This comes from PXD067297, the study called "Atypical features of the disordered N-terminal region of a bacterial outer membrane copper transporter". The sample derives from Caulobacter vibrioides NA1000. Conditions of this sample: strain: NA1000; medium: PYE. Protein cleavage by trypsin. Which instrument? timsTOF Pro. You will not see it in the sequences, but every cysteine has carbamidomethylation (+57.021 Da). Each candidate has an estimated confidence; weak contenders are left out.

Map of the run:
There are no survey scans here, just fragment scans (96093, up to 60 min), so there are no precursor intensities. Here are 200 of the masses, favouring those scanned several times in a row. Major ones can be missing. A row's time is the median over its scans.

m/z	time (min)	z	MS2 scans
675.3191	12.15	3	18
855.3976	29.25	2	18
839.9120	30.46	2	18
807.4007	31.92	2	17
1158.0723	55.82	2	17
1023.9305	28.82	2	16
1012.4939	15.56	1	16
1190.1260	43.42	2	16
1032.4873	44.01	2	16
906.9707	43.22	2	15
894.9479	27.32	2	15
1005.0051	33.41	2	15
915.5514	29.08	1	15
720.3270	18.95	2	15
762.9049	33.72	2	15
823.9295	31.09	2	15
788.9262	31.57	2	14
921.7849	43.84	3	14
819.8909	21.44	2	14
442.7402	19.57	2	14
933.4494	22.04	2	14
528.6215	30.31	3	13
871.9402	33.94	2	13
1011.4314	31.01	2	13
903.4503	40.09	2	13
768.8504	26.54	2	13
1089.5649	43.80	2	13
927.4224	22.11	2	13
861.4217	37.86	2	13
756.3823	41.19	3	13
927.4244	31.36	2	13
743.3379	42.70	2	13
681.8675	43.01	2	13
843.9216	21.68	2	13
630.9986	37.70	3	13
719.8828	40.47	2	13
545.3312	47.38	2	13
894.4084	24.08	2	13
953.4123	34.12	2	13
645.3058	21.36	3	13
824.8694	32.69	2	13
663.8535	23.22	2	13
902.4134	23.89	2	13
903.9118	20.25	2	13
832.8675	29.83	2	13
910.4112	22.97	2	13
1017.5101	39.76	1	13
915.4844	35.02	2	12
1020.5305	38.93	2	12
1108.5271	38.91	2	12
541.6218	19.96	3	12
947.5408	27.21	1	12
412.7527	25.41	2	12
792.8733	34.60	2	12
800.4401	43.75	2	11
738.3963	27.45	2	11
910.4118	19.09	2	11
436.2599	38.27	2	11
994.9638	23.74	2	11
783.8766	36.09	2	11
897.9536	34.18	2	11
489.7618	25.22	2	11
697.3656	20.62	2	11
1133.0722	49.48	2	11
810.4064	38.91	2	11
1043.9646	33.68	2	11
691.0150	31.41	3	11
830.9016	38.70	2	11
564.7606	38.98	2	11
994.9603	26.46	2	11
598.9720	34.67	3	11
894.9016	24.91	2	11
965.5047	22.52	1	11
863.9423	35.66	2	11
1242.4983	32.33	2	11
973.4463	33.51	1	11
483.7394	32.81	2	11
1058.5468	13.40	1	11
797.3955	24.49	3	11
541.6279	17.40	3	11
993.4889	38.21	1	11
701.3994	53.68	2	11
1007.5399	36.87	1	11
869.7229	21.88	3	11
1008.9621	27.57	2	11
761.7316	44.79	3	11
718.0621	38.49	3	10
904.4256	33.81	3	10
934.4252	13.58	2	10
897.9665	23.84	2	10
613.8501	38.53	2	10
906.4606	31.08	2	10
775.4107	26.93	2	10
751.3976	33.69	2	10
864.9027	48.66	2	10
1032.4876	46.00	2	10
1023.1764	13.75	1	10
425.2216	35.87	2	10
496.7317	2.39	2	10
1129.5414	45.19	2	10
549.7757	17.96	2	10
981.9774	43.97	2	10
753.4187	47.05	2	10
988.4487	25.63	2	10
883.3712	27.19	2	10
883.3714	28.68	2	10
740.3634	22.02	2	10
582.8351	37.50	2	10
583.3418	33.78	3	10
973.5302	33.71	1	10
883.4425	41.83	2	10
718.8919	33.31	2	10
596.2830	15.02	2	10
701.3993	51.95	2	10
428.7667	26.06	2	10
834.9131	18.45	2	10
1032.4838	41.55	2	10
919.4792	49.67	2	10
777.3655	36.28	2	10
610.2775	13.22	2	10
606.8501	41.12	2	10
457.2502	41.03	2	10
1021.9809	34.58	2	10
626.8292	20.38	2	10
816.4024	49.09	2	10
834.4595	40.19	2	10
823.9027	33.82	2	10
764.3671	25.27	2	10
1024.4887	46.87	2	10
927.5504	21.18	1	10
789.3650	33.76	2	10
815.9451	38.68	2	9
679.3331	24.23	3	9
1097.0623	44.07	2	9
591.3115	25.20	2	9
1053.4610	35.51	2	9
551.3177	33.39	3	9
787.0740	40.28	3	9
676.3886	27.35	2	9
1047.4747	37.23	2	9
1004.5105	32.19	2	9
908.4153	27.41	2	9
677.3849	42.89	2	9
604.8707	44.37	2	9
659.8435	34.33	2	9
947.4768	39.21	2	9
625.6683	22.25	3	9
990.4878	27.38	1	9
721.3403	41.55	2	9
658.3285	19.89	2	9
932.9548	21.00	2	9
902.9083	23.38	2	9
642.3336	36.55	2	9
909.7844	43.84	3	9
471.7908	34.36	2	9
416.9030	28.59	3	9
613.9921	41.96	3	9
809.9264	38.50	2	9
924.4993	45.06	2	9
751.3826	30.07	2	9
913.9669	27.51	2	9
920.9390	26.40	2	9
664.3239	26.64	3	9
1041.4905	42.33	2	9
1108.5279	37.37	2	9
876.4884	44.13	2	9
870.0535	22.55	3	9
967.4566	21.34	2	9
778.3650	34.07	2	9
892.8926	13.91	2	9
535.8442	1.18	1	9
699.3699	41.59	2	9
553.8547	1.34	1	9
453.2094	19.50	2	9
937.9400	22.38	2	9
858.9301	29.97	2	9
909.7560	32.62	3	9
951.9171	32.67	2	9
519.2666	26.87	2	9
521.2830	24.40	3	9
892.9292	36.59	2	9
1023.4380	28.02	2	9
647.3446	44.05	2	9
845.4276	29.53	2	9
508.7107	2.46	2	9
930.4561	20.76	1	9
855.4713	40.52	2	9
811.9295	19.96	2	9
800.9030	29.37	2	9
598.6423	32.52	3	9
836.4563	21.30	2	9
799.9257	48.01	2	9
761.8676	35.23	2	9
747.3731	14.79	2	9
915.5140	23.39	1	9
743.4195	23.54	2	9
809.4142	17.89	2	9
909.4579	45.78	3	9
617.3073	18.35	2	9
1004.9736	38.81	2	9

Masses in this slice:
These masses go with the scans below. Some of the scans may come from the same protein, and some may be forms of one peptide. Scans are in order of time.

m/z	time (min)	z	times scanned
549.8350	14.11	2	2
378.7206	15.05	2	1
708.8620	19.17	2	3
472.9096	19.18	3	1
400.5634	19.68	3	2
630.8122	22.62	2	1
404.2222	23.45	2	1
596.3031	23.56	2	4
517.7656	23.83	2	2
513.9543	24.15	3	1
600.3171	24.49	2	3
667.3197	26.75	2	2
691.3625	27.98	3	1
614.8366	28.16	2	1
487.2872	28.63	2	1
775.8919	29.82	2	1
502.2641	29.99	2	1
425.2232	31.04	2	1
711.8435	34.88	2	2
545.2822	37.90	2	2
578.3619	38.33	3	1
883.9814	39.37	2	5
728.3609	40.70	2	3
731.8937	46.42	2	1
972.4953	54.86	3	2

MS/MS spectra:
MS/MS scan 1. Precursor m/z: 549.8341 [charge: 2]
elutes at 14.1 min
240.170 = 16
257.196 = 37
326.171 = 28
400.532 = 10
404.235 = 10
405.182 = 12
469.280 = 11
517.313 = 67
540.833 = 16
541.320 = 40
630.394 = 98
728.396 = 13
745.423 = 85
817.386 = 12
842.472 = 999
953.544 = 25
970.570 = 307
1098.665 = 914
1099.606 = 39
Candidates: {"KKPDILAASR": "very strong, 99%"}
Protein: Signal recognition particle protein (srp, A0A0H3CCF4)
Annotated peaks:
240.170 = 16 "b2-17"
257.196 = 37 "b2"
326.171 = 28 "int PDI"
400.532 = 10 "none"
404.235 = 10 "none"
405.182 = 12 "none"
469.280 = 11 "b4"
517.313 = 67 "y5"
540.833 = 16 "p-18^2"
541.320 = 40 "p-17^2"
630.394 = 98 "y6"
728.396 = 13 "y7-17"
745.423 = 85 "y7"
817.386 = 12 "none"
842.472 = 999 "y8"
953.544 = 25 "y9-17"
970.570 = 307 "y9"
1098.665 = 914 "p"
1099.606 = 39 "none"

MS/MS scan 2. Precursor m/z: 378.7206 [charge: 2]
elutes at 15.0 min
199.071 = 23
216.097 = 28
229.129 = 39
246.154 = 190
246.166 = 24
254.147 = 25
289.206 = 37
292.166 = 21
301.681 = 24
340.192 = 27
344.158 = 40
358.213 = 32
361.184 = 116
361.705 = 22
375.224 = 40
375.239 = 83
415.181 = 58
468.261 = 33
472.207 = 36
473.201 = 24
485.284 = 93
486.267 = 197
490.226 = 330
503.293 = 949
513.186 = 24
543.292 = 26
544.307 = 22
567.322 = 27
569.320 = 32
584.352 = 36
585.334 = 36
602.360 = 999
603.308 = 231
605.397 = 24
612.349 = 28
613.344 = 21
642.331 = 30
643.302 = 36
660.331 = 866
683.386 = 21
Candidates: {"GPVQSLR": "strong, 90%"}
Protein: Protein-L-isoaspartate O-methyltransferase (pcm, B8GX51)
Annotated peaks:
199.071 = 23 "none"
216.097 = 28 "int QS"
229.129 = 39 "none"
246.154 = 190 "none"
246.166 = 24 "none"
254.147 = 25 "b3"
289.206 = 37 "none"
292.166 = 21 "none"
301.681 = 24 "y5^2"
340.192 = 27 "none"
344.158 = 40 "none"
358.213 = 32 "y3-17"
361.184 = 116 "none"
361.705 = 22 "none"
375.224 = 40 "none"
375.239 = 83 "y3"
415.181 = 58 "none"
468.261 = 33 "none"
472.207 = 36 "none"
473.201 = 24 "none"
485.284 = 93 "y4-18"
486.267 = 197 "y4-17"
490.226 = 330 "none"
503.293 = 949 "y4"
513.186 = 24 "none"
543.292 = 26 "none"
544.307 = 22 "none"
567.322 = 27 "none"
569.320 = 32 "none"
584.352 = 36 "y5-18"
585.334 = 36 "y5-17"
602.360 = 999 "y5"
603.308 = 231 "none"
605.397 = 24 "none"
612.349 = 28 "none"
613.344 = 21 "none"
642.331 = 30 "none"
643.302 = 36 "none"
660.331 = 866 "none"
683.386 = 21 "none"

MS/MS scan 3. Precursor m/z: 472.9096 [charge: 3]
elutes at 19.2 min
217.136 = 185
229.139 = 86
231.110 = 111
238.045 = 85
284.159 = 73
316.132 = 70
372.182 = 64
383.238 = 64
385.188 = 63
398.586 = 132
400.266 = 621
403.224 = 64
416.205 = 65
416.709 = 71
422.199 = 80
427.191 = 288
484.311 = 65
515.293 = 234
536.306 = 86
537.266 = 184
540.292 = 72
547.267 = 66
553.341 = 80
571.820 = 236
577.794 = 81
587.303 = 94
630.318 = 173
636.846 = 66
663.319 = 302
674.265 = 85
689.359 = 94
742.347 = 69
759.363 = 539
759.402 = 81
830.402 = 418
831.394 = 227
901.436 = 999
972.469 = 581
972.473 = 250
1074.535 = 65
Candidates: {"IMVTAAAEDDPKR": "very strong, 99%"}
Protein: Protein-L-isoaspartate O-methyltransferase (pcm, B8GX51)
Annotated peaks:
217.136 = 185 "a2"
229.139 = 86 "none"
231.110 = 111 "none"
238.045 = 85 "none"
284.159 = 73 "none"
316.132 = 70 "none"
372.182 = 64 "none"
383.238 = 64 "y3-17"
385.188 = 63 "none"
398.586 = 132 "none"
400.266 = 621 "y3"
403.224 = 64 "none"
416.205 = 65 "none"
416.709 = 71 "none"
422.199 = 80 "none"
427.191 = 288 "none"
484.311 = 65 "none"
515.293 = 234 "y4"
536.306 = 86 "none"
537.266 = 184 "y10^2"
540.292 = 72 "none"
547.267 = 66 "none"
553.341 = 80 "none"
571.820 = 236 "none"
577.794 = 81 "y11-18^2"
587.303 = 94 "none"
630.318 = 173 "y5"
636.846 = 66 "none"
663.319 = 302 "none"
674.265 = 85 "none"
689.359 = 94 "none"
742.347 = 69 "none"
759.363 = 539 "y6"
759.402 = 81 "none"
830.402 = 418 "y7"
831.394 = 227 "none"
901.436 = 999 "y8"
972.469 = 581 "none"
972.473 = 250 "y9"
1074.535 = 65 "none"

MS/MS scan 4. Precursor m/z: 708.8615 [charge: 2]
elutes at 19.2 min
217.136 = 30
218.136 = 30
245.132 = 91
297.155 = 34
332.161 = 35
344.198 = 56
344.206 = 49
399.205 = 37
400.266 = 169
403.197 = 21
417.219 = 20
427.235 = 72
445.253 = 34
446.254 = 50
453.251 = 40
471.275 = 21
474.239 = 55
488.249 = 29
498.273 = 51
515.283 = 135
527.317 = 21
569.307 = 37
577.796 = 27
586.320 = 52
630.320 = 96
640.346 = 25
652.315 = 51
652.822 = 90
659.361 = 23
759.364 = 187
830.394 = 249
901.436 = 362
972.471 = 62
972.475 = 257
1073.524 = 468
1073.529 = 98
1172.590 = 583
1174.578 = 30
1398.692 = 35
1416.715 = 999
Same neutral mass as scan 3, in a different charge state and at about the same time. Shared peaks include scan 3's y3, y5, y6, y7, y8 and y9.
Candidates: {"IMVTAAAEDDPKR": "very strong, 99%"}
Protein: Protein-L-isoaspartate O-methyltransferase (pcm, B8GX51)
Annotated peaks:
217.136 = 30 "a2"
218.136 = 30 "none"
245.132 = 91 "b2"
297.155 = 34 "none"
332.161 = 35 "int MVT"
344.198 = 56 "b3"
344.206 = 49 "none"
399.205 = 37 "none"
400.266 = 169 "y3"
403.197 = 21 "none"
417.219 = 20 "none"
427.235 = 72 "b4-18"
445.253 = 34 "b4"
446.254 = 50 "none"
453.251 = 40 "none"
471.275 = 21 "none"
474.239 = 55 "none"
488.249 = 29 "none"
498.273 = 51 "b5-18"
515.283 = 135 "none"
527.317 = 21 "none"
569.307 = 37 "b6-18"
577.796 = 27 "y11-18^2"
586.320 = 52 "none"
630.320 = 96 "y5"
640.346 = 25 "b7-18"
652.315 = 51 "y12^2"
652.822 = 90 "none"
659.361 = 23 "none"
759.364 = 187 "y6"
830.394 = 249 "y7"
901.436 = 362 "y8"
972.471 = 62 "none"
972.475 = 257 "y9"
1073.524 = 468 "y10"
1073.529 = 98 "none"
1172.590 = 583 "y11"
1174.578 = 30 "none"
1398.692 = 35 "none"
1416.715 = 999 "p"

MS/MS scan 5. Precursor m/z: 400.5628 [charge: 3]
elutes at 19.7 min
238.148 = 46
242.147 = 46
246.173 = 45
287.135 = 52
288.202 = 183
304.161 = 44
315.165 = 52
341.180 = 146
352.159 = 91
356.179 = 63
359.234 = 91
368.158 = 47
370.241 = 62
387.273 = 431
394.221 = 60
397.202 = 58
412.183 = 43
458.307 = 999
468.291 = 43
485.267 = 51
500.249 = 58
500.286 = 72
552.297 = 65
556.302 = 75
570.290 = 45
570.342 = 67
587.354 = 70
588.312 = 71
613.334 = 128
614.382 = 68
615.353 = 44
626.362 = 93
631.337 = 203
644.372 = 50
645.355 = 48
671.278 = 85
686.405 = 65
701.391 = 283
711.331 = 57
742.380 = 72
Candidates: {"AKDLAGGEAVIR": "very strong, 99%"}
Protein: Signal recognition particle protein (srp, A0A0H3CCF4)
Annotated peaks:
238.148 = 46 "none"
242.147 = 46 "int LAG"
246.173 = 45 "none"
287.135 = 52 "none"
288.202 = 183 "y2"
304.161 = 44 "none"
315.165 = 52 "b3"
341.180 = 146 "none"
352.159 = 91 "none"
356.179 = 63 "none"
359.234 = 91 "none"
368.158 = 47 "none"
370.241 = 62 "y3-17"
387.273 = 431 "y3"
394.221 = 60 "none"
397.202 = 58 "none"
412.183 = 43 "none"
458.307 = 999 "y4"
468.291 = 43 "none"
485.267 = 51 "none"
500.249 = 58 "none"
500.286 = 72 "none"
552.297 = 65 "none"
556.302 = 75 "b6"
570.290 = 45 "none"
570.342 = 67 "none"
587.354 = 70 "y5"
588.312 = 71 "none"
613.334 = 128 "b7"
614.382 = 68 "none"
615.353 = 44 "none"
626.362 = 93 "y6-18"
631.337 = 203 "none"
644.372 = 50 "y6"
645.355 = 48 "none"
671.278 = 85 "none"
686.405 = 65 "none"
701.391 = 283 "y7"
711.331 = 57 "none"
742.380 = 72 "b8"

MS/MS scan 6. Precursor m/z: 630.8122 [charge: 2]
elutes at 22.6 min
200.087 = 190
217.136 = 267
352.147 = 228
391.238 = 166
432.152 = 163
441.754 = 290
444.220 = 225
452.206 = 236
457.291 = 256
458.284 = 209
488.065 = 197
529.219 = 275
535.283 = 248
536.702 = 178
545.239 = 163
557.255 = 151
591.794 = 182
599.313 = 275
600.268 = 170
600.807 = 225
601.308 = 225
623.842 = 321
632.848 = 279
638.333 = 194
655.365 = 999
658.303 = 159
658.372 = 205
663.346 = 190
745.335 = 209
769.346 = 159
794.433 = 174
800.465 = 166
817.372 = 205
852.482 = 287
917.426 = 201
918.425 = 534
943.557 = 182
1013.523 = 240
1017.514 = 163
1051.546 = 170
Candidates: {"IMVTAAAEDDPK": "weak, 55%"}
Protein: Protein-L-isoaspartate O-methyltransferase (pcm, B8GX51), if the peptide is right
Annotated peaks:
200.087 = 190 "none"
217.136 = 267 "a2"
352.147 = 228 "none"
391.238 = 166 "none"
432.152 = 163 "none"
441.754 = 290 "none"
444.220 = 225 "none"
452.206 = 236 "none"
457.291 = 256 "none"
458.284 = 209 "none"
488.065 = 197 "none"
529.219 = 275 "none"
535.283 = 248 "none"
536.702 = 178 "none"
545.239 = 163 "none"
557.255 = 151 "none"
591.794 = 182 "none"
599.313 = 275 "none"
600.268 = 170 "none"
600.807 = 225 "none"
601.308 = 225 "none"
623.842 = 321 "none"
632.848 = 279 "none"
638.333 = 194 "none"
655.365 = 999 "none"
658.303 = 159 "none"
658.372 = 205 "b7"
663.346 = 190 "none"
745.335 = 209 "y7"
769.346 = 159 "none"
794.433 = 174 "none"
800.465 = 166 "none"
817.372 = 205 "none"
852.482 = 287 "none"
917.426 = 201 "y9"
918.425 = 534 "none"
943.557 = 182 "none"
1013.523 = 240 "none"
1017.514 = 163 "none"
1051.546 = 170 "none"

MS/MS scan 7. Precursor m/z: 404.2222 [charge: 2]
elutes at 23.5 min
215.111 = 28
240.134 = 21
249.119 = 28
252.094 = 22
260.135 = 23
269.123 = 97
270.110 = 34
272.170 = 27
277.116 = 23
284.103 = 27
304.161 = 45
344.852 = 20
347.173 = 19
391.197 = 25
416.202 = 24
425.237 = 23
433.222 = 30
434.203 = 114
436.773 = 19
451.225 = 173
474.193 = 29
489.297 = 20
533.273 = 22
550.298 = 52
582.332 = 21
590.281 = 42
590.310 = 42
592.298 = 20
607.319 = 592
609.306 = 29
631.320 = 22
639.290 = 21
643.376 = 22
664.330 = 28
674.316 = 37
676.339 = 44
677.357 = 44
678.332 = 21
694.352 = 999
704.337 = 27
Candidates: {"LSGVFER": "very strong, 99%"}
Protein: Signal recognition particle protein (srp, A0A0H3CCF4)
Annotated peaks:
215.111 = 28 "none"
240.134 = 21 "b3-18"
249.119 = 28 "none"
252.094 = 22 "none"
260.135 = 23 "none"
269.123 = 97 "none"
270.110 = 34 "none"
272.170 = 27 "none"
277.116 = 23 "int FE"
284.103 = 27 "none"
304.161 = 45 "y2"
344.852 = 20 "none"
347.173 = 19 "none"
391.197 = 25 "int SGVF"
416.202 = 24 "none"
425.237 = 23 "none"
433.222 = 30 "y3-18"
434.203 = 114 "y3-17"
436.773 = 19 "none"
451.225 = 173 "y3"
474.193 = 29 "none"
489.297 = 20 "none"
533.273 = 22 "y4-17"
550.298 = 52 "y4"
582.332 = 21 "none"
590.281 = 42 "none"
590.310 = 42 "none"
592.298 = 20 "none"
607.319 = 592 "y5"
609.306 = 29 "none"
631.320 = 22 "none"
639.290 = 21 "none"
643.376 = 22 "none"
664.330 = 28 "none"
674.316 = 37 "none"
676.339 = 44 "y6-18"
677.357 = 44 "none"
678.332 = 21 "none"
694.352 = 999 "y6"
704.337 = 27 "none"

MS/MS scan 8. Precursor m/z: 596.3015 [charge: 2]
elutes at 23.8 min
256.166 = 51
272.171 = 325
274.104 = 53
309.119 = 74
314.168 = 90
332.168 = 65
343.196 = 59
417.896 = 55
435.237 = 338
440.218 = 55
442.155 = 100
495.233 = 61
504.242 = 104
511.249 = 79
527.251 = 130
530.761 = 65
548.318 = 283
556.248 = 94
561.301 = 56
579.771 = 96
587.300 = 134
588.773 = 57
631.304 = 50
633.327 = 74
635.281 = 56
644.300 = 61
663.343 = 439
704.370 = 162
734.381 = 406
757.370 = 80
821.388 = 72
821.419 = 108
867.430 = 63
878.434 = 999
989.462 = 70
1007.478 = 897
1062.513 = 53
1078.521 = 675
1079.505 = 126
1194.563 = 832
Candidates: {"IAEGSADIYPR": "very strong, 99%"}
Protein: 3'(2'),5'-bisphosphate nucleotidase CysQ (cysQ, A0A0H3CCK9)
Annotated peaks:
256.166 = 51 "none"
272.171 = 325 "y2"
274.104 = 53 "int EGS"
309.119 = 74 "none"
314.168 = 90 "b3"
332.168 = 65 "none"
343.196 = 59 "none"
417.896 = 55 "none"
435.237 = 338 "y3"
440.218 = 55 "b5-18"
442.155 = 100 "none"
495.233 = 61 "y9-18^2"
504.242 = 104 "y9^2"
511.249 = 79 "b6-18"
527.251 = 130 "none"
530.761 = 65 "y10-18^2"
548.318 = 283 "y4"
556.248 = 94 "none"
561.301 = 56 "none"
579.771 = 96 "none"
587.300 = 134 "p-18^2"
588.773 = 57 "none"
631.304 = 50 "none"
633.327 = 74 "none"
635.281 = 56 "none"
644.300 = 61 "none"
663.343 = 439 "y5"
704.370 = 162 "none"
734.381 = 406 "y6"
757.370 = 80 "b8"
821.388 = 72 "none"
821.419 = 108 "y7"
867.430 = 63 "none"
878.434 = 999 "y8"
989.462 = 70 "y9-18"
1007.478 = 897 "y9"
1062.513 = 53 "none"
1078.521 = 675 "y10"
1079.505 = 126 "none"
1194.563 = 832 "none"

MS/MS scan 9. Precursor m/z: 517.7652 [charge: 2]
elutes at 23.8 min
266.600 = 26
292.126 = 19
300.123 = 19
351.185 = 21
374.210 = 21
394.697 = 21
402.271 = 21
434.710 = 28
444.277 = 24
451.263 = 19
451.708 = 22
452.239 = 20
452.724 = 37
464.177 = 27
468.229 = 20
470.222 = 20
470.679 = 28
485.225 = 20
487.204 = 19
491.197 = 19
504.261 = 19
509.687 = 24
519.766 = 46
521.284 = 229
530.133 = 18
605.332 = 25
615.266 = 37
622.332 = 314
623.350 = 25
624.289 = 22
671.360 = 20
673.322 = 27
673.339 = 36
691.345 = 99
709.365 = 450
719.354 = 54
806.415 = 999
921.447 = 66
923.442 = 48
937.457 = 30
Candidates: {"IDPSTFQAR": "very strong, 99%"}
Protein: Multidrug resistance protein A, efflux pump (CCNA_03830, A0A0H3CCL9)
Annotated peaks:
266.600 = 26 "none"
292.126 = 19 "none"
300.123 = 19 "none"
351.185 = 21 "none"
374.210 = 21 "none"
394.697 = 21 "none"
402.271 = 21 "none"
434.710 = 28 "none"
444.277 = 24 "none"
451.263 = 19 "none"
451.708 = 22 "none"
452.239 = 20 "none"
452.724 = 37 "none"
464.177 = 27 "none"
468.229 = 20 "none"
470.222 = 20 "none"
470.679 = 28 "none"
485.225 = 20 "none"
487.204 = 19 "none"
491.197 = 19 "none"
504.261 = 19 "y4-17"
509.687 = 24 "none"
519.766 = 46 "none"
521.284 = 229 "y4"
530.133 = 18 "none"
605.332 = 25 "none"
615.266 = 37 "none"
622.332 = 314 "y5"
623.350 = 25 "none"
624.289 = 22 "none"
671.360 = 20 "none"
673.322 = 27 "none"
673.339 = 36 "none"
691.345 = 99 "none"
709.365 = 450 "y6"
719.354 = 54 "none"
806.415 = 999 "y7"
921.447 = 66 "y8"
923.442 = 48 "none"
937.457 = 30 "none"

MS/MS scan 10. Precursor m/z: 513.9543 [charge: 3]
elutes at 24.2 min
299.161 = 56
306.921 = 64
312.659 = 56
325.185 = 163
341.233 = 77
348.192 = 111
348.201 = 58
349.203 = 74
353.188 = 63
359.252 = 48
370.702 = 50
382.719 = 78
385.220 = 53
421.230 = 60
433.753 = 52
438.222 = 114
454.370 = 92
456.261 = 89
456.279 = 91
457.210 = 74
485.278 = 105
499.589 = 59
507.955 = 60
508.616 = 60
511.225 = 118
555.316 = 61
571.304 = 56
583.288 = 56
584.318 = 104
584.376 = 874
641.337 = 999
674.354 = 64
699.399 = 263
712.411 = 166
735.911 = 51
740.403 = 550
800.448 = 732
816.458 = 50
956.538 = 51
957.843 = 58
Candidates: {"ALRDQGVTDPQVLK": "very strong, 99%"}
Protein: Protein-L-isoaspartate O-methyltransferase (pcm, B8GX51)
Annotated peaks:
299.161 = 56 "none"
306.921 = 64 "none"
312.659 = 56 "b6-17^2"
325.185 = 163 "int PQV"
341.233 = 77 "b3"
348.192 = 111 "none"
348.201 = 58 "none"
349.203 = 74 "none"
353.188 = 63 "none"
359.252 = 48 "none"
370.702 = 50 "b7^2"
382.719 = 78 "none"
385.220 = 53 "int LRD"
421.230 = 60 "b8^2"
433.753 = 52 "none"
438.222 = 114 "none"
454.370 = 92 "none"
456.261 = 89 "b4"
456.279 = 91 "none"
457.210 = 74 "none"
485.278 = 105 "none"
499.589 = 59 "none"
507.955 = 60 "p-18^3"
508.616 = 60 "none"
511.225 = 118 "none"
555.316 = 61 "none"
571.304 = 56 "none"
583.288 = 56 "none"
584.318 = 104 "b5"
584.376 = 874 "y5"
641.337 = 999 "b6"
674.354 = 64 "none"
699.399 = 263 "y6"
712.411 = 166 "a7"
735.911 = 51 "none"
740.403 = 550 "b7"
800.448 = 732 "y7"
816.458 = 50 "none"
956.538 = 51 "y9"
957.843 = 58 "none"

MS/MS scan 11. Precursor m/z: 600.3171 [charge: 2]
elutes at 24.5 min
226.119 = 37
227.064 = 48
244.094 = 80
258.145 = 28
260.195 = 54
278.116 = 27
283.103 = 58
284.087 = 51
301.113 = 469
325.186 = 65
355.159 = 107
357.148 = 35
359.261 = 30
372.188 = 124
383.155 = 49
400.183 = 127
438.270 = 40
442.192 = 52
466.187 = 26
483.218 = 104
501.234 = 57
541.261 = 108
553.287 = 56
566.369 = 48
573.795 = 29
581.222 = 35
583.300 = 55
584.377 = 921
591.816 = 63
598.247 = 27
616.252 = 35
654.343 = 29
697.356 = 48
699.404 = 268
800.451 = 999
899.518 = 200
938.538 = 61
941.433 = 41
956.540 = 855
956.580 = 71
Against scan 10, this peptide measures about 340.22 Da lighter. Shared peaks include that scan's y5, y6, y7 and y9. Moved by the same mass: that scan's b5 to 244.094 (b2 here), b6 to 301.113 (b3 here), b7 to 400.183 (b4 here).
Candidates: {"DQGVTDPQVLK": "very strong, 99%"}
Protein: Protein-L-isoaspartate O-methyltransferase (pcm, B8GX51)
Annotated peaks:
226.119 = 37 "int PQ"
227.064 = 48 "b2-17"
244.094 = 80 "b2"
258.145 = 28 "int GVT"
260.195 = 54 "y2"
278.116 = 27 "none"
283.103 = 58 "b3-18"
284.087 = 51 "b3-17"
301.113 = 469 "b3"
325.186 = 65 "int PQV"
355.159 = 107 "none"
357.148 = 35 "none"
359.261 = 30 "y3"
372.188 = 124 "a4"
383.155 = 49 "b4-17"
400.183 = 127 "b4"
438.270 = 40 "int PQVL"
442.192 = 52 "int TDPQ"
466.187 = 26 "none"
483.218 = 104 "b5-18"
501.234 = 57 "b5"
541.261 = 108 "none"
553.287 = 56 "none"
566.369 = 48 "none"
573.795 = 29 "none"
581.222 = 35 "none"
583.300 = 55 "none"
584.377 = 921 "y5"
591.816 = 63 "none"
598.247 = 27 "b6-18"
616.252 = 35 "b6"
654.343 = 29 "none"
697.356 = 48 "none"
699.404 = 268 "y6"
800.451 = 999 "y7"
899.518 = 200 "y8"
938.538 = 61 "y9-18"
941.433 = 41 "none"
956.540 = 855 "y9"
956.580 = 71 "none"

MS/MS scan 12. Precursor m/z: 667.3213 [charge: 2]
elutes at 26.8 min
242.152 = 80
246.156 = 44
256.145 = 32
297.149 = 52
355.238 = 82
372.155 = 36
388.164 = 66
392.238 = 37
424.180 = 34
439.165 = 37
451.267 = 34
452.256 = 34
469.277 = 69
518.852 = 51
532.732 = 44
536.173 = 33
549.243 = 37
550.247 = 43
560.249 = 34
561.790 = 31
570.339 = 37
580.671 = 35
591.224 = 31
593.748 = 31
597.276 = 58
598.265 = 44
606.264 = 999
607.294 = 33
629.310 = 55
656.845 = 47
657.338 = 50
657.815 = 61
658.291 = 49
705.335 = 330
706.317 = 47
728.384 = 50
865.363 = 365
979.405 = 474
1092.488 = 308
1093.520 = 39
Candidates: {"AAVINCVGGMDAR": "very strong, 99%"}
Protein: DEAD-box RNA helicase-like protein (CCNA_01546, A0A0H3C896)
Annotated peaks:
242.152 = 80 "b3"
246.156 = 44 "y2"
256.145 = 32 "none"
297.149 = 52 "none"
355.238 = 82 "b4"
372.155 = 36 "none"
388.164 = 66 "int INC"
392.238 = 37 "none"
424.180 = 34 "y8-18^2"
439.165 = 37 "none"
451.267 = 34 "b5-18"
452.256 = 34 "b5-17"
469.277 = 69 "b5"
518.852 = 51 "none"
532.732 = 44 "none"
536.173 = 33 "none"
549.243 = 37 "y5"
550.247 = 43 "none"
560.249 = 34 "none"
561.790 = 31 "none"
570.339 = 37 "none"
580.671 = 35 "none"
591.224 = 31 "none"
593.748 = 31 "none"
597.276 = 58 "none"
598.265 = 44 "none"
606.264 = 999 "y6"
607.294 = 33 "none"
629.310 = 55 "b6"
656.845 = 47 "none"
657.338 = 50 "none"
657.815 = 61 "none"
658.291 = 49 "none"
705.335 = 330 "y7"
706.317 = 47 "none"
728.384 = 50 "b7"
865.363 = 365 "y8"
979.405 = 474 "y9"
1092.488 = 308 "y10"
1093.520 = 39 "none"

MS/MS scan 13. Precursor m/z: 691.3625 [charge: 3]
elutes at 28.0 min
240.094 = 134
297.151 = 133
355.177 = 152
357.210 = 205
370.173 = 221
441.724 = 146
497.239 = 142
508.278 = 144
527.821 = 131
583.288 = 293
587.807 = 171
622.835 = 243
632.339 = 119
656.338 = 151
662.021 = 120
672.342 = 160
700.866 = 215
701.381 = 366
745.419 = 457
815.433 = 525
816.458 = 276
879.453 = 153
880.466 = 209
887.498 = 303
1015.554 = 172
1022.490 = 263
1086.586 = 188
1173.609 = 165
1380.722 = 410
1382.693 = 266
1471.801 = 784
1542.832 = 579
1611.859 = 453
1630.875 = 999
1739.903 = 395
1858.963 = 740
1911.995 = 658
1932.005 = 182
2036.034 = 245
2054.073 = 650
Candidates: {"AAATQSAAGVASAQAALEAEKR": "very strong, 99%"}
Protein: Multidrug resistance protein A, efflux pump (CCNA_03830, A0A0H3CCL9)
Annotated peaks:
240.094 = 134 "none"
297.151 = 133 "b4-18"
355.177 = 152 "none"
357.210 = 205 "none"
370.173 = 221 "none"
441.724 = 146 "none"
497.239 = 142 "none"
508.278 = 144 "y9^2"
527.821 = 131 "none"
583.288 = 293 "b7-18"
587.807 = 171 "none"
622.835 = 243 "y12^2"
632.339 = 119 "y5"
656.338 = 151 "none"
662.021 = 120 "none"
672.342 = 160 "b8"
700.866 = 215 "y14^2"
701.381 = 366 "none"
745.419 = 457 "y6"
815.433 = 525 "y17^2"
816.458 = 276 "y7"
879.453 = 153 "y18^2"
880.466 = 209 "none"
887.498 = 303 "y8"
1015.554 = 172 "y9"
1022.490 = 263 "none"
1086.586 = 188 "y10"
1173.609 = 165 "y11"
1380.722 = 410 "none"
1382.693 = 266 "none"
1471.801 = 784 "y15"
1542.832 = 579 "y16"
1611.859 = 453 "y17-18"
1630.875 = 999 "none"
1739.903 = 395 "y18-18"
1858.963 = 740 "y19"
1911.995 = 658 "y20-18"
1932.005 = 182 "none"
2036.034 = 245 "none"
2054.073 = 650 "none"

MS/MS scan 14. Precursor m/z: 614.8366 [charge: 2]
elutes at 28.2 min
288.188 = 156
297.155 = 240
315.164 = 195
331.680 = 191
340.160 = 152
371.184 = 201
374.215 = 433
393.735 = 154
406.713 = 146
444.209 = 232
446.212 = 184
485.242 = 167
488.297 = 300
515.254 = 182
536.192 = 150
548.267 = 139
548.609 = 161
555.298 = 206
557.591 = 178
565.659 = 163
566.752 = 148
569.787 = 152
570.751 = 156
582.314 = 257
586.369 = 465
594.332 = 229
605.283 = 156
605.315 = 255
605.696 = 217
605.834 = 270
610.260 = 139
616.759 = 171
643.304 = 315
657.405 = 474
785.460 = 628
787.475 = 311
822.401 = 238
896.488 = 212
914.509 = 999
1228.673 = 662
Candidates: {"NSLEQAVIAQR": "very strong, 99%"}
Protein: Multidrug resistance protein A, efflux pump (CCNA_03830, A0A0H3CCL9)
Annotated peaks:
288.188 = 156 "none"
297.155 = 240 "b3-18"
315.164 = 195 "b3"
331.680 = 191 "none"
340.160 = 152 "none"
371.184 = 201 "none"
374.215 = 433 "y3"
393.735 = 154 "none"
406.713 = 146 "none"
444.209 = 232 "b4"
446.212 = 184 "none"
485.242 = 167 "none"
488.297 = 300 "none"
515.254 = 182 "none"
536.192 = 150 "none"
548.267 = 139 "none"
548.609 = 161 "none"
555.298 = 206 "none"
557.591 = 178 "none"
565.659 = 163 "none"
566.752 = 148 "none"
569.787 = 152 "none"
570.751 = 156 "none"
582.314 = 257 "none"
586.369 = 465 "y5"
594.332 = 229 "none"
605.283 = 156 "none"
605.315 = 255 "none"
605.696 = 217 "none"
605.834 = 270 "p-18^2"
610.260 = 139 "none"
616.759 = 171 "none"
643.304 = 315 "b6"
657.405 = 474 "y6"
785.460 = 628 "y7"
787.475 = 311 "none"
822.401 = 238 "none"
896.488 = 212 "y8-18"
914.509 = 999 "y8"
1228.673 = 662 "none"

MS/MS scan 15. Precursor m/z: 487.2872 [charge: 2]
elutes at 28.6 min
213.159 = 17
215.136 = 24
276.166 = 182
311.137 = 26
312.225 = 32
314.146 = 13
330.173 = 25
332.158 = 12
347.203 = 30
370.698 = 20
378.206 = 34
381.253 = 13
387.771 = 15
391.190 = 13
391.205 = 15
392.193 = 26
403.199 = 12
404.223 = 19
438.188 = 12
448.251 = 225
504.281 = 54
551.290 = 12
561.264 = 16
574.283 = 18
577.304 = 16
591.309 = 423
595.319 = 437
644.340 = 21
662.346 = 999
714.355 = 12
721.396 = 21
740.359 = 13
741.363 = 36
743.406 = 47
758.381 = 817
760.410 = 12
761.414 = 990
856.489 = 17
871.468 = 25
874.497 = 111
Candidates: {"VLVASLDTR": "very strong, 99%"}
Protein: Signal recognition particle protein (srp, A0A0H3CCF4)
Annotated peaks:
213.159 = 17 "b2"
215.136 = 24 "none"
276.166 = 182 "y2"
311.137 = 26 "none"
312.225 = 32 "b3"
314.146 = 13 "none"
330.173 = 25 "none"
332.158 = 12 "none"
347.203 = 30 "none"
370.698 = 20 "none"
378.206 = 34 "none"
381.253 = 13 "none"
387.771 = 15 "none"
391.190 = 13 "y3"
391.205 = 15 "none"
392.193 = 26 "none"
403.199 = 12 "none"
404.223 = 19 "none"
438.188 = 12 "none"
448.251 = 225 "none"
504.281 = 54 "y4"
551.290 = 12 "none"
561.264 = 16 "none"
574.283 = 18 "y5-17"
577.304 = 16 "none"
591.309 = 423 "y5"
595.319 = 437 "none"
644.340 = 21 "y6-18"
662.346 = 999 "y6"
714.355 = 12 "none"
721.396 = 21 "none"
740.359 = 13 "none"
741.363 = 36 "none"
743.406 = 47 "y7-18"
758.381 = 817 "none"
760.410 = 12 "none"
761.414 = 990 "y7"
856.489 = 17 "y8-18"
871.468 = 25 "none"
874.497 = 111 "y8"
Further peaks fit a co-eluting peptide: TLYFTTAR/2 at m/z 486.76, with b2 at 215.136, y3 at 347.203, y4 at 448.251, y5 at 595.319, y6 at 758.381, y7 at 871.468

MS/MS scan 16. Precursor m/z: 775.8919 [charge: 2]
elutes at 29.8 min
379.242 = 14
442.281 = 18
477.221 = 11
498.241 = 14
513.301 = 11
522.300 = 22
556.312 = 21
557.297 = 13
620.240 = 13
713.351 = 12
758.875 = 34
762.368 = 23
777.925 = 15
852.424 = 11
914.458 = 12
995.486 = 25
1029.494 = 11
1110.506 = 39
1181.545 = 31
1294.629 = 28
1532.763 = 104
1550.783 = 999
Candidates: {"KQIADSGVDDSIFR": "strong, 90%"}
Protein: Signal recognition particle protein (srp, A0A0H3CCF4)
Annotated peaks:
379.242 = 14 "none"
442.281 = 18 "none"
477.221 = 11 "none"
498.241 = 14 "y9^2"
513.301 = 11 "none"
522.300 = 22 "y4"
556.312 = 21 "b5"
557.297 = 13 "none"
620.240 = 13 "none"
713.351 = 12 "none"
758.875 = 34 "none"
762.368 = 23 "none"
777.925 = 15 "none"
852.424 = 11 "none"
914.458 = 12 "b9"
995.486 = 25 "y9"
1029.494 = 11 "b10"
1110.506 = 39 "y10"
1181.545 = 31 "y11"
1294.629 = 28 "y12"
1532.763 = 104 "none"
1550.783 = 999 "p"

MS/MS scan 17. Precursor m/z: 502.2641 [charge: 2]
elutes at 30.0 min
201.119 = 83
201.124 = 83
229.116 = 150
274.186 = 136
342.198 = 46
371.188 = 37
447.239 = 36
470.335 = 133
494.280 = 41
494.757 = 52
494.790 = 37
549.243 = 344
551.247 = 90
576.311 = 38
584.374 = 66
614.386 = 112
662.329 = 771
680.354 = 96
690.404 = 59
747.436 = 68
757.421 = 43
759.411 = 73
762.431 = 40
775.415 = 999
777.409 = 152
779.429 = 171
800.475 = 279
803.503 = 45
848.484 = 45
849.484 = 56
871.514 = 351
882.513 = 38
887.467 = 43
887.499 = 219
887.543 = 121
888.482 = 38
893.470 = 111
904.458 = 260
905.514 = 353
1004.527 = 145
Candidates: {"VEILCDVR": "very strong, 99%"}
Protein: Protein-L-isoaspartate O-methyltransferase (pcm, B8GX51)
Annotated peaks:
201.119 = 83 "none"
201.124 = 83 "a2"
229.116 = 150 "b2"
274.186 = 136 "y2"
342.198 = 46 "b3"
371.188 = 37 "none"
447.239 = 36 "none"
470.335 = 133 "none"
494.280 = 41 "none"
494.757 = 52 "none"
494.790 = 37 "none"
549.243 = 344 "y4"
551.247 = 90 "none"
576.311 = 38 "none"
584.374 = 66 "none"
614.386 = 112 "none"
662.329 = 771 "y5"
680.354 = 96 "none"
690.404 = 59 "none"
747.436 = 68 "none"
757.421 = 43 "none"
759.411 = 73 "none"
762.431 = 40 "none"
775.415 = 999 "y6"
777.409 = 152 "none"
779.429 = 171 "none"
800.475 = 279 "none"
803.503 = 45 "none"
848.484 = 45 "none"
849.484 = 56 "none"
871.514 = 351 "none"
882.513 = 38 "none"
887.467 = 43 "none"
887.499 = 219 "none"
887.543 = 121 "none"
888.482 = 38 "none"
893.470 = 111 "none"
904.458 = 260 "y7"
905.514 = 353 "none"
1004.527 = 145 "none"
Further peaks fit a co-eluting peptide: VGTYNPLLK/2 at m/z 502.79, with y4 at 470.335, y5 at 584.374, y6 at 747.436, y7 at 848.484

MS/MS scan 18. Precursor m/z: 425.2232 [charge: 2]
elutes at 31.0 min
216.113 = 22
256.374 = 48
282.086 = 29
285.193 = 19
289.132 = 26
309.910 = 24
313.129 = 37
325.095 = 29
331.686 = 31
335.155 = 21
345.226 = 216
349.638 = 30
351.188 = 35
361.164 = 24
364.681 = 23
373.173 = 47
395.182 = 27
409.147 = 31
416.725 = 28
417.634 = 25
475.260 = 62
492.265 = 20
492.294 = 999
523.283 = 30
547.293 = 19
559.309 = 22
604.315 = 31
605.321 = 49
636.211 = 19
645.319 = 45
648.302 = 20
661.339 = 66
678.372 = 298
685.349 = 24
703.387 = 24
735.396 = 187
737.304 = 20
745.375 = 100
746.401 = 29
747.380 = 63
Candidates: {"NGWFVAR": "very strong, 98%"}
Protein: 3'(2'),5'-bisphosphate nucleotidase CysQ (cysQ, A0A0H3CCK9)
Annotated peaks:
216.113 = 22 "none"
256.374 = 48 "none"
282.086 = 29 "none"
285.193 = 19 "none"
289.132 = 26 "none"
309.910 = 24 "none"
313.129 = 37 "none"
325.095 = 29 "none"
331.686 = 31 "none"
335.155 = 21 "none"
345.226 = 216 "y3"
349.638 = 30 "none"
351.188 = 35 "none"
361.164 = 24 "none"
364.681 = 23 "none"
373.173 = 47 "none"
395.182 = 27 "none"
409.147 = 31 "none"
416.725 = 28 "none"
417.634 = 25 "none"
475.260 = 62 "y4-17"
492.265 = 20 "none"
492.294 = 999 "y4"
523.283 = 30 "none"
547.293 = 19 "none"
559.309 = 22 "none"
604.315 = 31 "none"
605.321 = 49 "none"
636.211 = 19 "none"
645.319 = 45 "none"
648.302 = 20 "none"
661.339 = 66 "y5-17"
678.372 = 298 "y5"
685.349 = 24 "none"
703.387 = 24 "none"
735.396 = 187 "y6"
737.304 = 20 "none"
745.375 = 100 "none"
746.401 = 29 "none"
747.380 = 63 "none"

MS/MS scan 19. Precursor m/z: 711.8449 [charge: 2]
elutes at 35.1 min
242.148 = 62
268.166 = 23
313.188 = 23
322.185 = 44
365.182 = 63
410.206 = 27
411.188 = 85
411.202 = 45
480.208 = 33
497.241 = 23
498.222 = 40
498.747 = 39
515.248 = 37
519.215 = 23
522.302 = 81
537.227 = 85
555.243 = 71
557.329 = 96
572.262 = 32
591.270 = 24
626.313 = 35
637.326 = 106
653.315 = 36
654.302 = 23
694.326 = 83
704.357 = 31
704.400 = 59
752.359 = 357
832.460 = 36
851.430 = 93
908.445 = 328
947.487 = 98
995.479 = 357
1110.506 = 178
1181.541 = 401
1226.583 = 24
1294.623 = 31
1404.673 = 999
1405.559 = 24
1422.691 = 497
Against scan 16, the neutral mass is about 128.09 Da lighter. Recurring here: scan 16's y4, y9, y10, y11 and y12.
Candidates: {"QIADSGVDDSIFR": "very strong, 99%"}
Protein: Signal recognition particle protein (srp, A0A0H3CCF4)
Annotated peaks:
242.148 = 62 "b2"
268.166 = 23 "none"
313.188 = 23 "b3"
322.185 = 44 "y2"
365.182 = 63 "none"
410.206 = 27 "b4-18"
411.188 = 85 "b4-17"
411.202 = 45 "none"
480.208 = 33 "none"
497.241 = 23 "b5-18"
498.222 = 40 "b5-17"
498.747 = 39 "none"
515.248 = 37 "b5"
519.215 = 23 "none"
522.302 = 81 "y4"
537.227 = 85 "none"
555.243 = 71 "b6-17"
557.329 = 96 "none"
572.262 = 32 "b6"
591.270 = 24 "y11^2"
626.313 = 35 "none"
637.326 = 106 "y5"
653.315 = 36 "b7-18"
654.302 = 23 "b7-17"
694.326 = 83 "none"
704.357 = 31 "none"
704.400 = 59 "none"
752.359 = 357 "y6"
832.460 = 36 "none"
851.430 = 93 "y7"
908.445 = 328 "y8"
947.487 = 98 "none"
995.479 = 357 "y9"
1110.506 = 178 "y10"
1181.541 = 401 "y11"
1226.583 = 24 "none"
1294.623 = 31 "y12"
1404.673 = 999 "none"
1405.559 = 24 "none"
1422.691 = 497 "p"

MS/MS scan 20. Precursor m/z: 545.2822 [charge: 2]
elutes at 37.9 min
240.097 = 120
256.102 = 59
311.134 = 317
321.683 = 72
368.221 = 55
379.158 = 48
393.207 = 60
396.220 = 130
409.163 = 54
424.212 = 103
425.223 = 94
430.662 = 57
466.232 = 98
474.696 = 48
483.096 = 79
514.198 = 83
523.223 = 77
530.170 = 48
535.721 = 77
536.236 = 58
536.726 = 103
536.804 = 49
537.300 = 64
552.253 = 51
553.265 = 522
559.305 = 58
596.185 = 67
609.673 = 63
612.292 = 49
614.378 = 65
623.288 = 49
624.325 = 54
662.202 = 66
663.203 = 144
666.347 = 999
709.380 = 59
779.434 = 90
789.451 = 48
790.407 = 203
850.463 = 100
Candidates: {"[-17.0265]-QQAIISSMTK": "very strong, 99%"}
Protein: Signal recognition particle protein (srp, A0A0H3CCF4)
Annotated peaks:
240.097 = 120 "b2"
256.102 = 59 "none"
311.134 = 317 "b3"
321.683 = 72 "none"
368.221 = 55 "none"
379.158 = 48 "none"
393.207 = 60 "none"
396.220 = 130 "a4"
409.163 = 54 "none"
424.212 = 103 "b4"
425.223 = 94 "none"
430.662 = 57 "none"
466.232 = 98 "y4"
474.696 = 48 "none"
483.096 = 79 "none"
514.198 = 83 "none"
523.223 = 77 "none"
530.170 = 48 "none"
535.721 = 77 "none"
536.236 = 58 "y5-17"
536.726 = 103 "none"
536.804 = 49 "none"
537.300 = 64 "b5"
552.253 = 51 "none"
553.265 = 522 "y5"
559.305 = 58 "none"
596.185 = 67 "none"
609.673 = 63 "none"
612.292 = 49 "none"
614.378 = 65 "none"
623.288 = 49 "none"
624.325 = 54 "b6"
662.202 = 66 "none"
663.203 = 144 "none"
666.347 = 999 "y6"
709.380 = 59 "none"
779.434 = 90 "y7"
789.451 = 48 "none"
790.407 = 203 "none"
850.463 = 100 "y8"

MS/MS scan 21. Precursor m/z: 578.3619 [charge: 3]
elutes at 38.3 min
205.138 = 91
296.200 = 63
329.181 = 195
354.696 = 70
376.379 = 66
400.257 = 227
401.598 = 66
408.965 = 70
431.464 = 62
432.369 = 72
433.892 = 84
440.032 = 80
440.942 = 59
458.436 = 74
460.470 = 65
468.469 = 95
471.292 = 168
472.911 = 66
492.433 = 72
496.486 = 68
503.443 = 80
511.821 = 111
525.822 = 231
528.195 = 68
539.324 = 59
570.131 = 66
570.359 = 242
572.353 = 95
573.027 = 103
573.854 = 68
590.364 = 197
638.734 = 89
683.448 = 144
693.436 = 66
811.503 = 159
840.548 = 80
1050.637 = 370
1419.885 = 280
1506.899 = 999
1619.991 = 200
Candidates: {"LLSQLKPNGVLVAPVGK": "very strong, 99%"}
Protein: Protein-L-isoaspartate O-methyltransferase (pcm, B8GX51)
Annotated peaks:
205.138 = 91 "none"
296.200 = 63 "b3-18"
329.181 = 195 "int LSQ"
354.696 = 70 "none"
376.379 = 66 "none"
400.257 = 227 "y4"
401.598 = 66 "none"
408.965 = 70 "none"
431.464 = 62 "none"
432.369 = 72 "none"
433.892 = 84 "none"
440.032 = 80 "none"
440.942 = 59 "none"
458.436 = 74 "none"
460.470 = 65 "none"
468.469 = 95 "none"
471.292 = 168 "y5"
472.911 = 66 "none"
492.433 = 72 "none"
496.486 = 68 "none"
503.443 = 80 "none"
511.821 = 111 "none"
525.822 = 231 "b10^2"
528.195 = 68 "none"
539.324 = 59 "none"
570.131 = 66 "none"
570.359 = 242 "y6"
572.353 = 95 "p-18^3"
573.027 = 103 "none"
573.854 = 68 "b11-17^2"
590.364 = 197 "none"
638.734 = 89 "none"
683.448 = 144 "b6"
693.436 = 66 "none"
811.503 = 159 "none"
840.548 = 80 "none"
1050.637 = 370 "b10"
1419.885 = 280 "y14"
1506.899 = 999 "y15"
1619.991 = 200 "y16"

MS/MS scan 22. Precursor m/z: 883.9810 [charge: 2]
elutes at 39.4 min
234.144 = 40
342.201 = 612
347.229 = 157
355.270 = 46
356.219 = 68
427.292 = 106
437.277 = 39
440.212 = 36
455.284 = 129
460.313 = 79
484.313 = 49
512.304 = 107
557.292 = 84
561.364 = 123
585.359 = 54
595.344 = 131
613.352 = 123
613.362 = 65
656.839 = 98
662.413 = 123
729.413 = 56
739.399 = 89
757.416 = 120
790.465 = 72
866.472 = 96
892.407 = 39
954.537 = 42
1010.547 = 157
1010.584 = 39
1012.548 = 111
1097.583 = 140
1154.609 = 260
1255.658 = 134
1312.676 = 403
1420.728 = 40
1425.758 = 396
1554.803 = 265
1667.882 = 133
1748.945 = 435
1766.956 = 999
Candidates: {"VLEIGTGSGYQTTILSK": "very strong, 99%"}
Protein: Protein-L-isoaspartate O-methyltransferase (pcm, B8GX51)
Annotated peaks:
234.144 = 40 "y2"
342.201 = 612 "b3"
347.229 = 157 "y3"
355.270 = 46 "none"
356.219 = 68 "int LEI"
427.292 = 106 "a4"
437.277 = 39 "b4-18"
440.212 = 36 "none"
455.284 = 129 "b4"
460.313 = 79 "y4"
484.313 = 49 "a5"
512.304 = 107 "b5"
557.292 = 84 "none"
561.364 = 123 "y5"
585.359 = 54 "a6"
595.344 = 131 "b6-18"
613.352 = 123 "b6"
613.362 = 65 "none"
656.839 = 98 "y13^2"
662.413 = 123 "y6"
729.413 = 56 "a8"
739.399 = 89 "b8-18"
757.416 = 120 "b8"
790.465 = 72 "y7"
866.472 = 96 "none"
892.407 = 39 "none"
954.537 = 42 "none"
1010.547 = 157 "y9"
1010.584 = 39 "none"
1012.548 = 111 "none"
1097.583 = 140 "y10"
1154.609 = 260 "y11"
1255.658 = 134 "y12"
1312.676 = 403 "y13"
1420.728 = 40 "b14"
1425.758 = 396 "y14"
1554.803 = 265 "y15"
1667.882 = 133 "y16"
1748.945 = 435 "none"
1766.956 = 999 "p"

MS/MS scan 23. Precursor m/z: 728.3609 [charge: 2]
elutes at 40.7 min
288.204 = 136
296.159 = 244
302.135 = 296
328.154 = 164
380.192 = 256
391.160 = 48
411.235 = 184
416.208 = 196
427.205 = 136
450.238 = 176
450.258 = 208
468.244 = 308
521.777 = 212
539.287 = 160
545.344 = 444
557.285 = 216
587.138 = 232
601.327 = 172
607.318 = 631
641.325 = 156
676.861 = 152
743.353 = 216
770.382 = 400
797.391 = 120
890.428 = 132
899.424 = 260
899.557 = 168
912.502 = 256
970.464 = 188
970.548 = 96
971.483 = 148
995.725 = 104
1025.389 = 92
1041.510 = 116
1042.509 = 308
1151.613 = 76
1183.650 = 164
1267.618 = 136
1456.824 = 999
Candidates: {"ATELAAEYGFDLR": "very strong, 99%"}
Protein: 3'(2'),5'-bisphosphate nucleotidase CysQ (cysQ, A0A0H3CCK9)
Annotated peaks:
288.204 = 136 "y2"
296.159 = 244 "none"
302.135 = 296 "b3"
328.154 = 164 "none"
380.192 = 256 "none"
391.160 = 48 "none"
411.235 = 184 "none"
416.208 = 196 "none"
427.205 = 136 "none"
450.238 = 176 "none"
450.258 = 208 "none"
468.244 = 308 "b5-18"
521.777 = 212 "none"
539.287 = 160 "b6-18"
545.344 = 444 "none"
557.285 = 216 "b6"
587.138 = 232 "none"
601.327 = 172 "none"
607.318 = 631 "y5"
641.325 = 156 "none"
676.861 = 152 "none"
743.353 = 216 "none"
770.382 = 400 "y6"
797.391 = 120 "none"
890.428 = 132 "none"
899.424 = 260 "y7"
899.557 = 168 "none"
912.502 = 256 "none"
970.464 = 188 "y8"
970.548 = 96 "none"
971.483 = 148 "none"
995.725 = 104 "none"
1025.389 = 92 "none"
1041.510 = 116 "y9"
1042.509 = 308 "none"
1151.613 = 76 "none"
1183.650 = 164 "none"
1267.618 = 136 "none"
1456.824 = 999 "none"

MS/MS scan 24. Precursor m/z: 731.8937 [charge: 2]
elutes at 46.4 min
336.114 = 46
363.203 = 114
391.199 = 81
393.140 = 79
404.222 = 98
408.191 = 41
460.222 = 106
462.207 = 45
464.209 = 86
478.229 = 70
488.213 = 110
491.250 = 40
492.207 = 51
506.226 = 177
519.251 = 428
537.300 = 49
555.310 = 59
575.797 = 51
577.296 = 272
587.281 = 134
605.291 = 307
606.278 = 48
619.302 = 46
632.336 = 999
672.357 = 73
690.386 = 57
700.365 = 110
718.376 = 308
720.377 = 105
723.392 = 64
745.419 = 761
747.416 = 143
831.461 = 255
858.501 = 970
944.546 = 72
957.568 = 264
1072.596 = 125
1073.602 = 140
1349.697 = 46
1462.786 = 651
Candidates: {"LGGYDVLILDTAGR": "strong, 90%"}
Protein: Signal recognition particle protein (srp, A0A0H3CCF4)
Annotated peaks:
336.114 = 46 "none"
363.203 = 114 "a4"
391.199 = 81 "b4"
393.140 = 79 "int GGYD"
404.222 = 98 "y4"
408.191 = 41 "none"
460.222 = 106 "none"
462.207 = 45 "none"
464.209 = 86 "none"
478.229 = 70 "a5"
488.213 = 110 "b5-18"
491.250 = 40 "int YDVL"
492.207 = 51 "none"
506.226 = 177 "b5"
519.251 = 428 "y5"
537.300 = 49 "none"
555.310 = 59 "none"
575.797 = 51 "none"
577.296 = 272 "a6"
587.281 = 134 "b6-18"
605.291 = 307 "b6"
606.278 = 48 "none"
619.302 = 46 "none"
632.336 = 999 "y6"
672.357 = 73 "none"
690.386 = 57 "a7"
700.365 = 110 "b7-18"
718.376 = 308 "b7"
720.377 = 105 "none"
723.392 = 64 "p-17^2"
745.419 = 761 "y7"
747.416 = 143 "none"
831.461 = 255 "b8"
858.501 = 970 "y8"
944.546 = 72 "b9"
957.568 = 264 "y9"
1072.596 = 125 "y10"
1073.602 = 140 "y10 isotope"
1349.697 = 46 "y13"
1462.786 = 651 "p"

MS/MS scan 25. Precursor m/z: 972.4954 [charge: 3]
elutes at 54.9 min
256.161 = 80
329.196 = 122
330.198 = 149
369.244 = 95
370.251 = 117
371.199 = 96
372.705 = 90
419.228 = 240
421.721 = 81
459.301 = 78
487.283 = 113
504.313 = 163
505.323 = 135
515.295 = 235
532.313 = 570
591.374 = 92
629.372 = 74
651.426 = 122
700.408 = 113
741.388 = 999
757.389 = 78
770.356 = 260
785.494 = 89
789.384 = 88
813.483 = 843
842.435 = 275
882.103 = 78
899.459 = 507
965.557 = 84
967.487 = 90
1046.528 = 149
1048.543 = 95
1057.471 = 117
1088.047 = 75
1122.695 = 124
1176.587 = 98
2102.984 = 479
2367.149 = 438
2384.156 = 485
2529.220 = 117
Candidates: {"LAALYPAIPVISEEDASEFGTPESVGPR": "strong, 90%"}
Protein: 3'(2'),5'-bisphosphate nucleotidase CysQ (cysQ, A0A0H3CCK9)
Annotated peaks:
256.161 = 80 "b3"
329.196 = 122 "y3"
330.198 = 149 "none"
369.244 = 95 "b4"
370.251 = 117 "none"
371.199 = 96 "y7^2"
372.705 = 90 "none"
419.228 = 240 "int AALY"
421.721 = 81 "y8^2"
459.301 = 78 "none"
487.283 = 113 "none"
504.313 = 163 "none"
505.323 = 135 "none"
515.295 = 235 "y5"
532.313 = 570 "b5"
591.374 = 92 "none"
629.372 = 74 "b6"
651.426 = 122 "none"
700.408 = 113 "b7"
741.388 = 999 "y7"
757.389 = 78 "none"
770.356 = 260 "none"
785.494 = 89 "a8"
789.384 = 88 "none"
813.483 = 843 "b8"
842.435 = 275 "y8"
882.103 = 78 "none"
899.459 = 507 "y9"
965.557 = 84 "none"
967.487 = 90 "none"
1046.528 = 149 "y10"
1048.543 = 95 "none"
1057.471 = 117 "none"
1088.047 = 75 "none"
1122.695 = 124 "b11"
1176.587 = 98 "none"
2102.984 = 479 "y20"
2367.149 = 438 "y23-17"
2384.156 = 485 "y23"
2529.220 = 117 "y24-18"

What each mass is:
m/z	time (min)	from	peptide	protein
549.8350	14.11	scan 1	KKPDILAASR	srp
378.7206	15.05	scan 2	GPVQSLR	pcm
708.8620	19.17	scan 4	IMVTAAAEDDPKR	pcm
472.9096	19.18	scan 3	IMVTAAAEDDPKR	pcm
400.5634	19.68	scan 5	AKDLAGGEAVIR	srp
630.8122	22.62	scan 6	IMVTAAAEDDPK (uncertain)	pcm, if the peptide is right
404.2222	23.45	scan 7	LSGVFER	srp
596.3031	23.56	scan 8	IAEGSADIYPR	cysQ
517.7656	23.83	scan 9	IDPSTFQAR	Multidrug resistance protein A, efflux pump (A0A0H3CCL9)
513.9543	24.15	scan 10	ALRDQGVTDPQVLK	pcm
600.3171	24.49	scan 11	DQGVTDPQVLK	pcm
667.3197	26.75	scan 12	AAVINCVGGMDAR	DEAD-box RNA helicase-like protein (A0A0H3C896)
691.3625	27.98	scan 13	AAATQSAAGVASAQAALEAEKR	Multidrug resistance protein A, efflux pump (A0A0H3CCL9)
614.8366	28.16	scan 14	NSLEQAVIAQR	Multidrug resistance protein A, efflux pump (A0A0H3CCL9)
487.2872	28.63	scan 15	VLVASLDTR	srp
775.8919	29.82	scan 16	KQIADSGVDDSIFR	srp
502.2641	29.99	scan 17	VEILCDVR	pcm
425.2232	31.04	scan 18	NGWFVAR	cysQ
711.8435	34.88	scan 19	QIADSGVDDSIFR	srp
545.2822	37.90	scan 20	[-17.0265]-QQAIISSMTK	srp
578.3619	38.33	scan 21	LLSQLKPNGVLVAPVGK	pcm
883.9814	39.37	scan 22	VLEIGTGSGYQTTILSK	pcm
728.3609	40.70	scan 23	ATELAAEYGFDLR	cysQ
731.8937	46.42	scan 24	LGGYDVLILDTAGR	srp
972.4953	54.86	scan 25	LAALYPAIPVISEEDASEFGTPESVGPR	cysQ

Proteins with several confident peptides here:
- Scans 1, 5, 7, 15, 16, 19, 20 and 24: 8 peptides of Signal recognition particle protein (srp, A0A0H3CCF4). These scans cover residues 9-15, 55-66, 133-141, 182-195, 362-375, 377-386 and 390-399 of its 508 residues.
- Scans 2, 3, 4, 10, 11, 17, 21 and 22: 7 peptides of Protein-L-isoaspartate O-methyltransferase (pcm, B8GX51). These scans cover residues 22-35, 89-105, 155-191 and 203-210 of its 222 residues. Scan 6 may belong here too.
- Scans 8, 18, 23 and 25: 4 peptides of 3'(2'),5'-bisphosphate nucleotidase CysQ (cysQ, A0A0H3CCK9). These scans cover residues 63-90, 179-191, 203-213 and 255-261 of its 265 residues.
- Scans 9, 13 and 14: 3 peptides of Multidrug resistance protein A, efflux pump (CCNA_03830, A0A0H3CCL9). These scans cover residues 81-89, 111-121 and 161-182 of its 369 residues.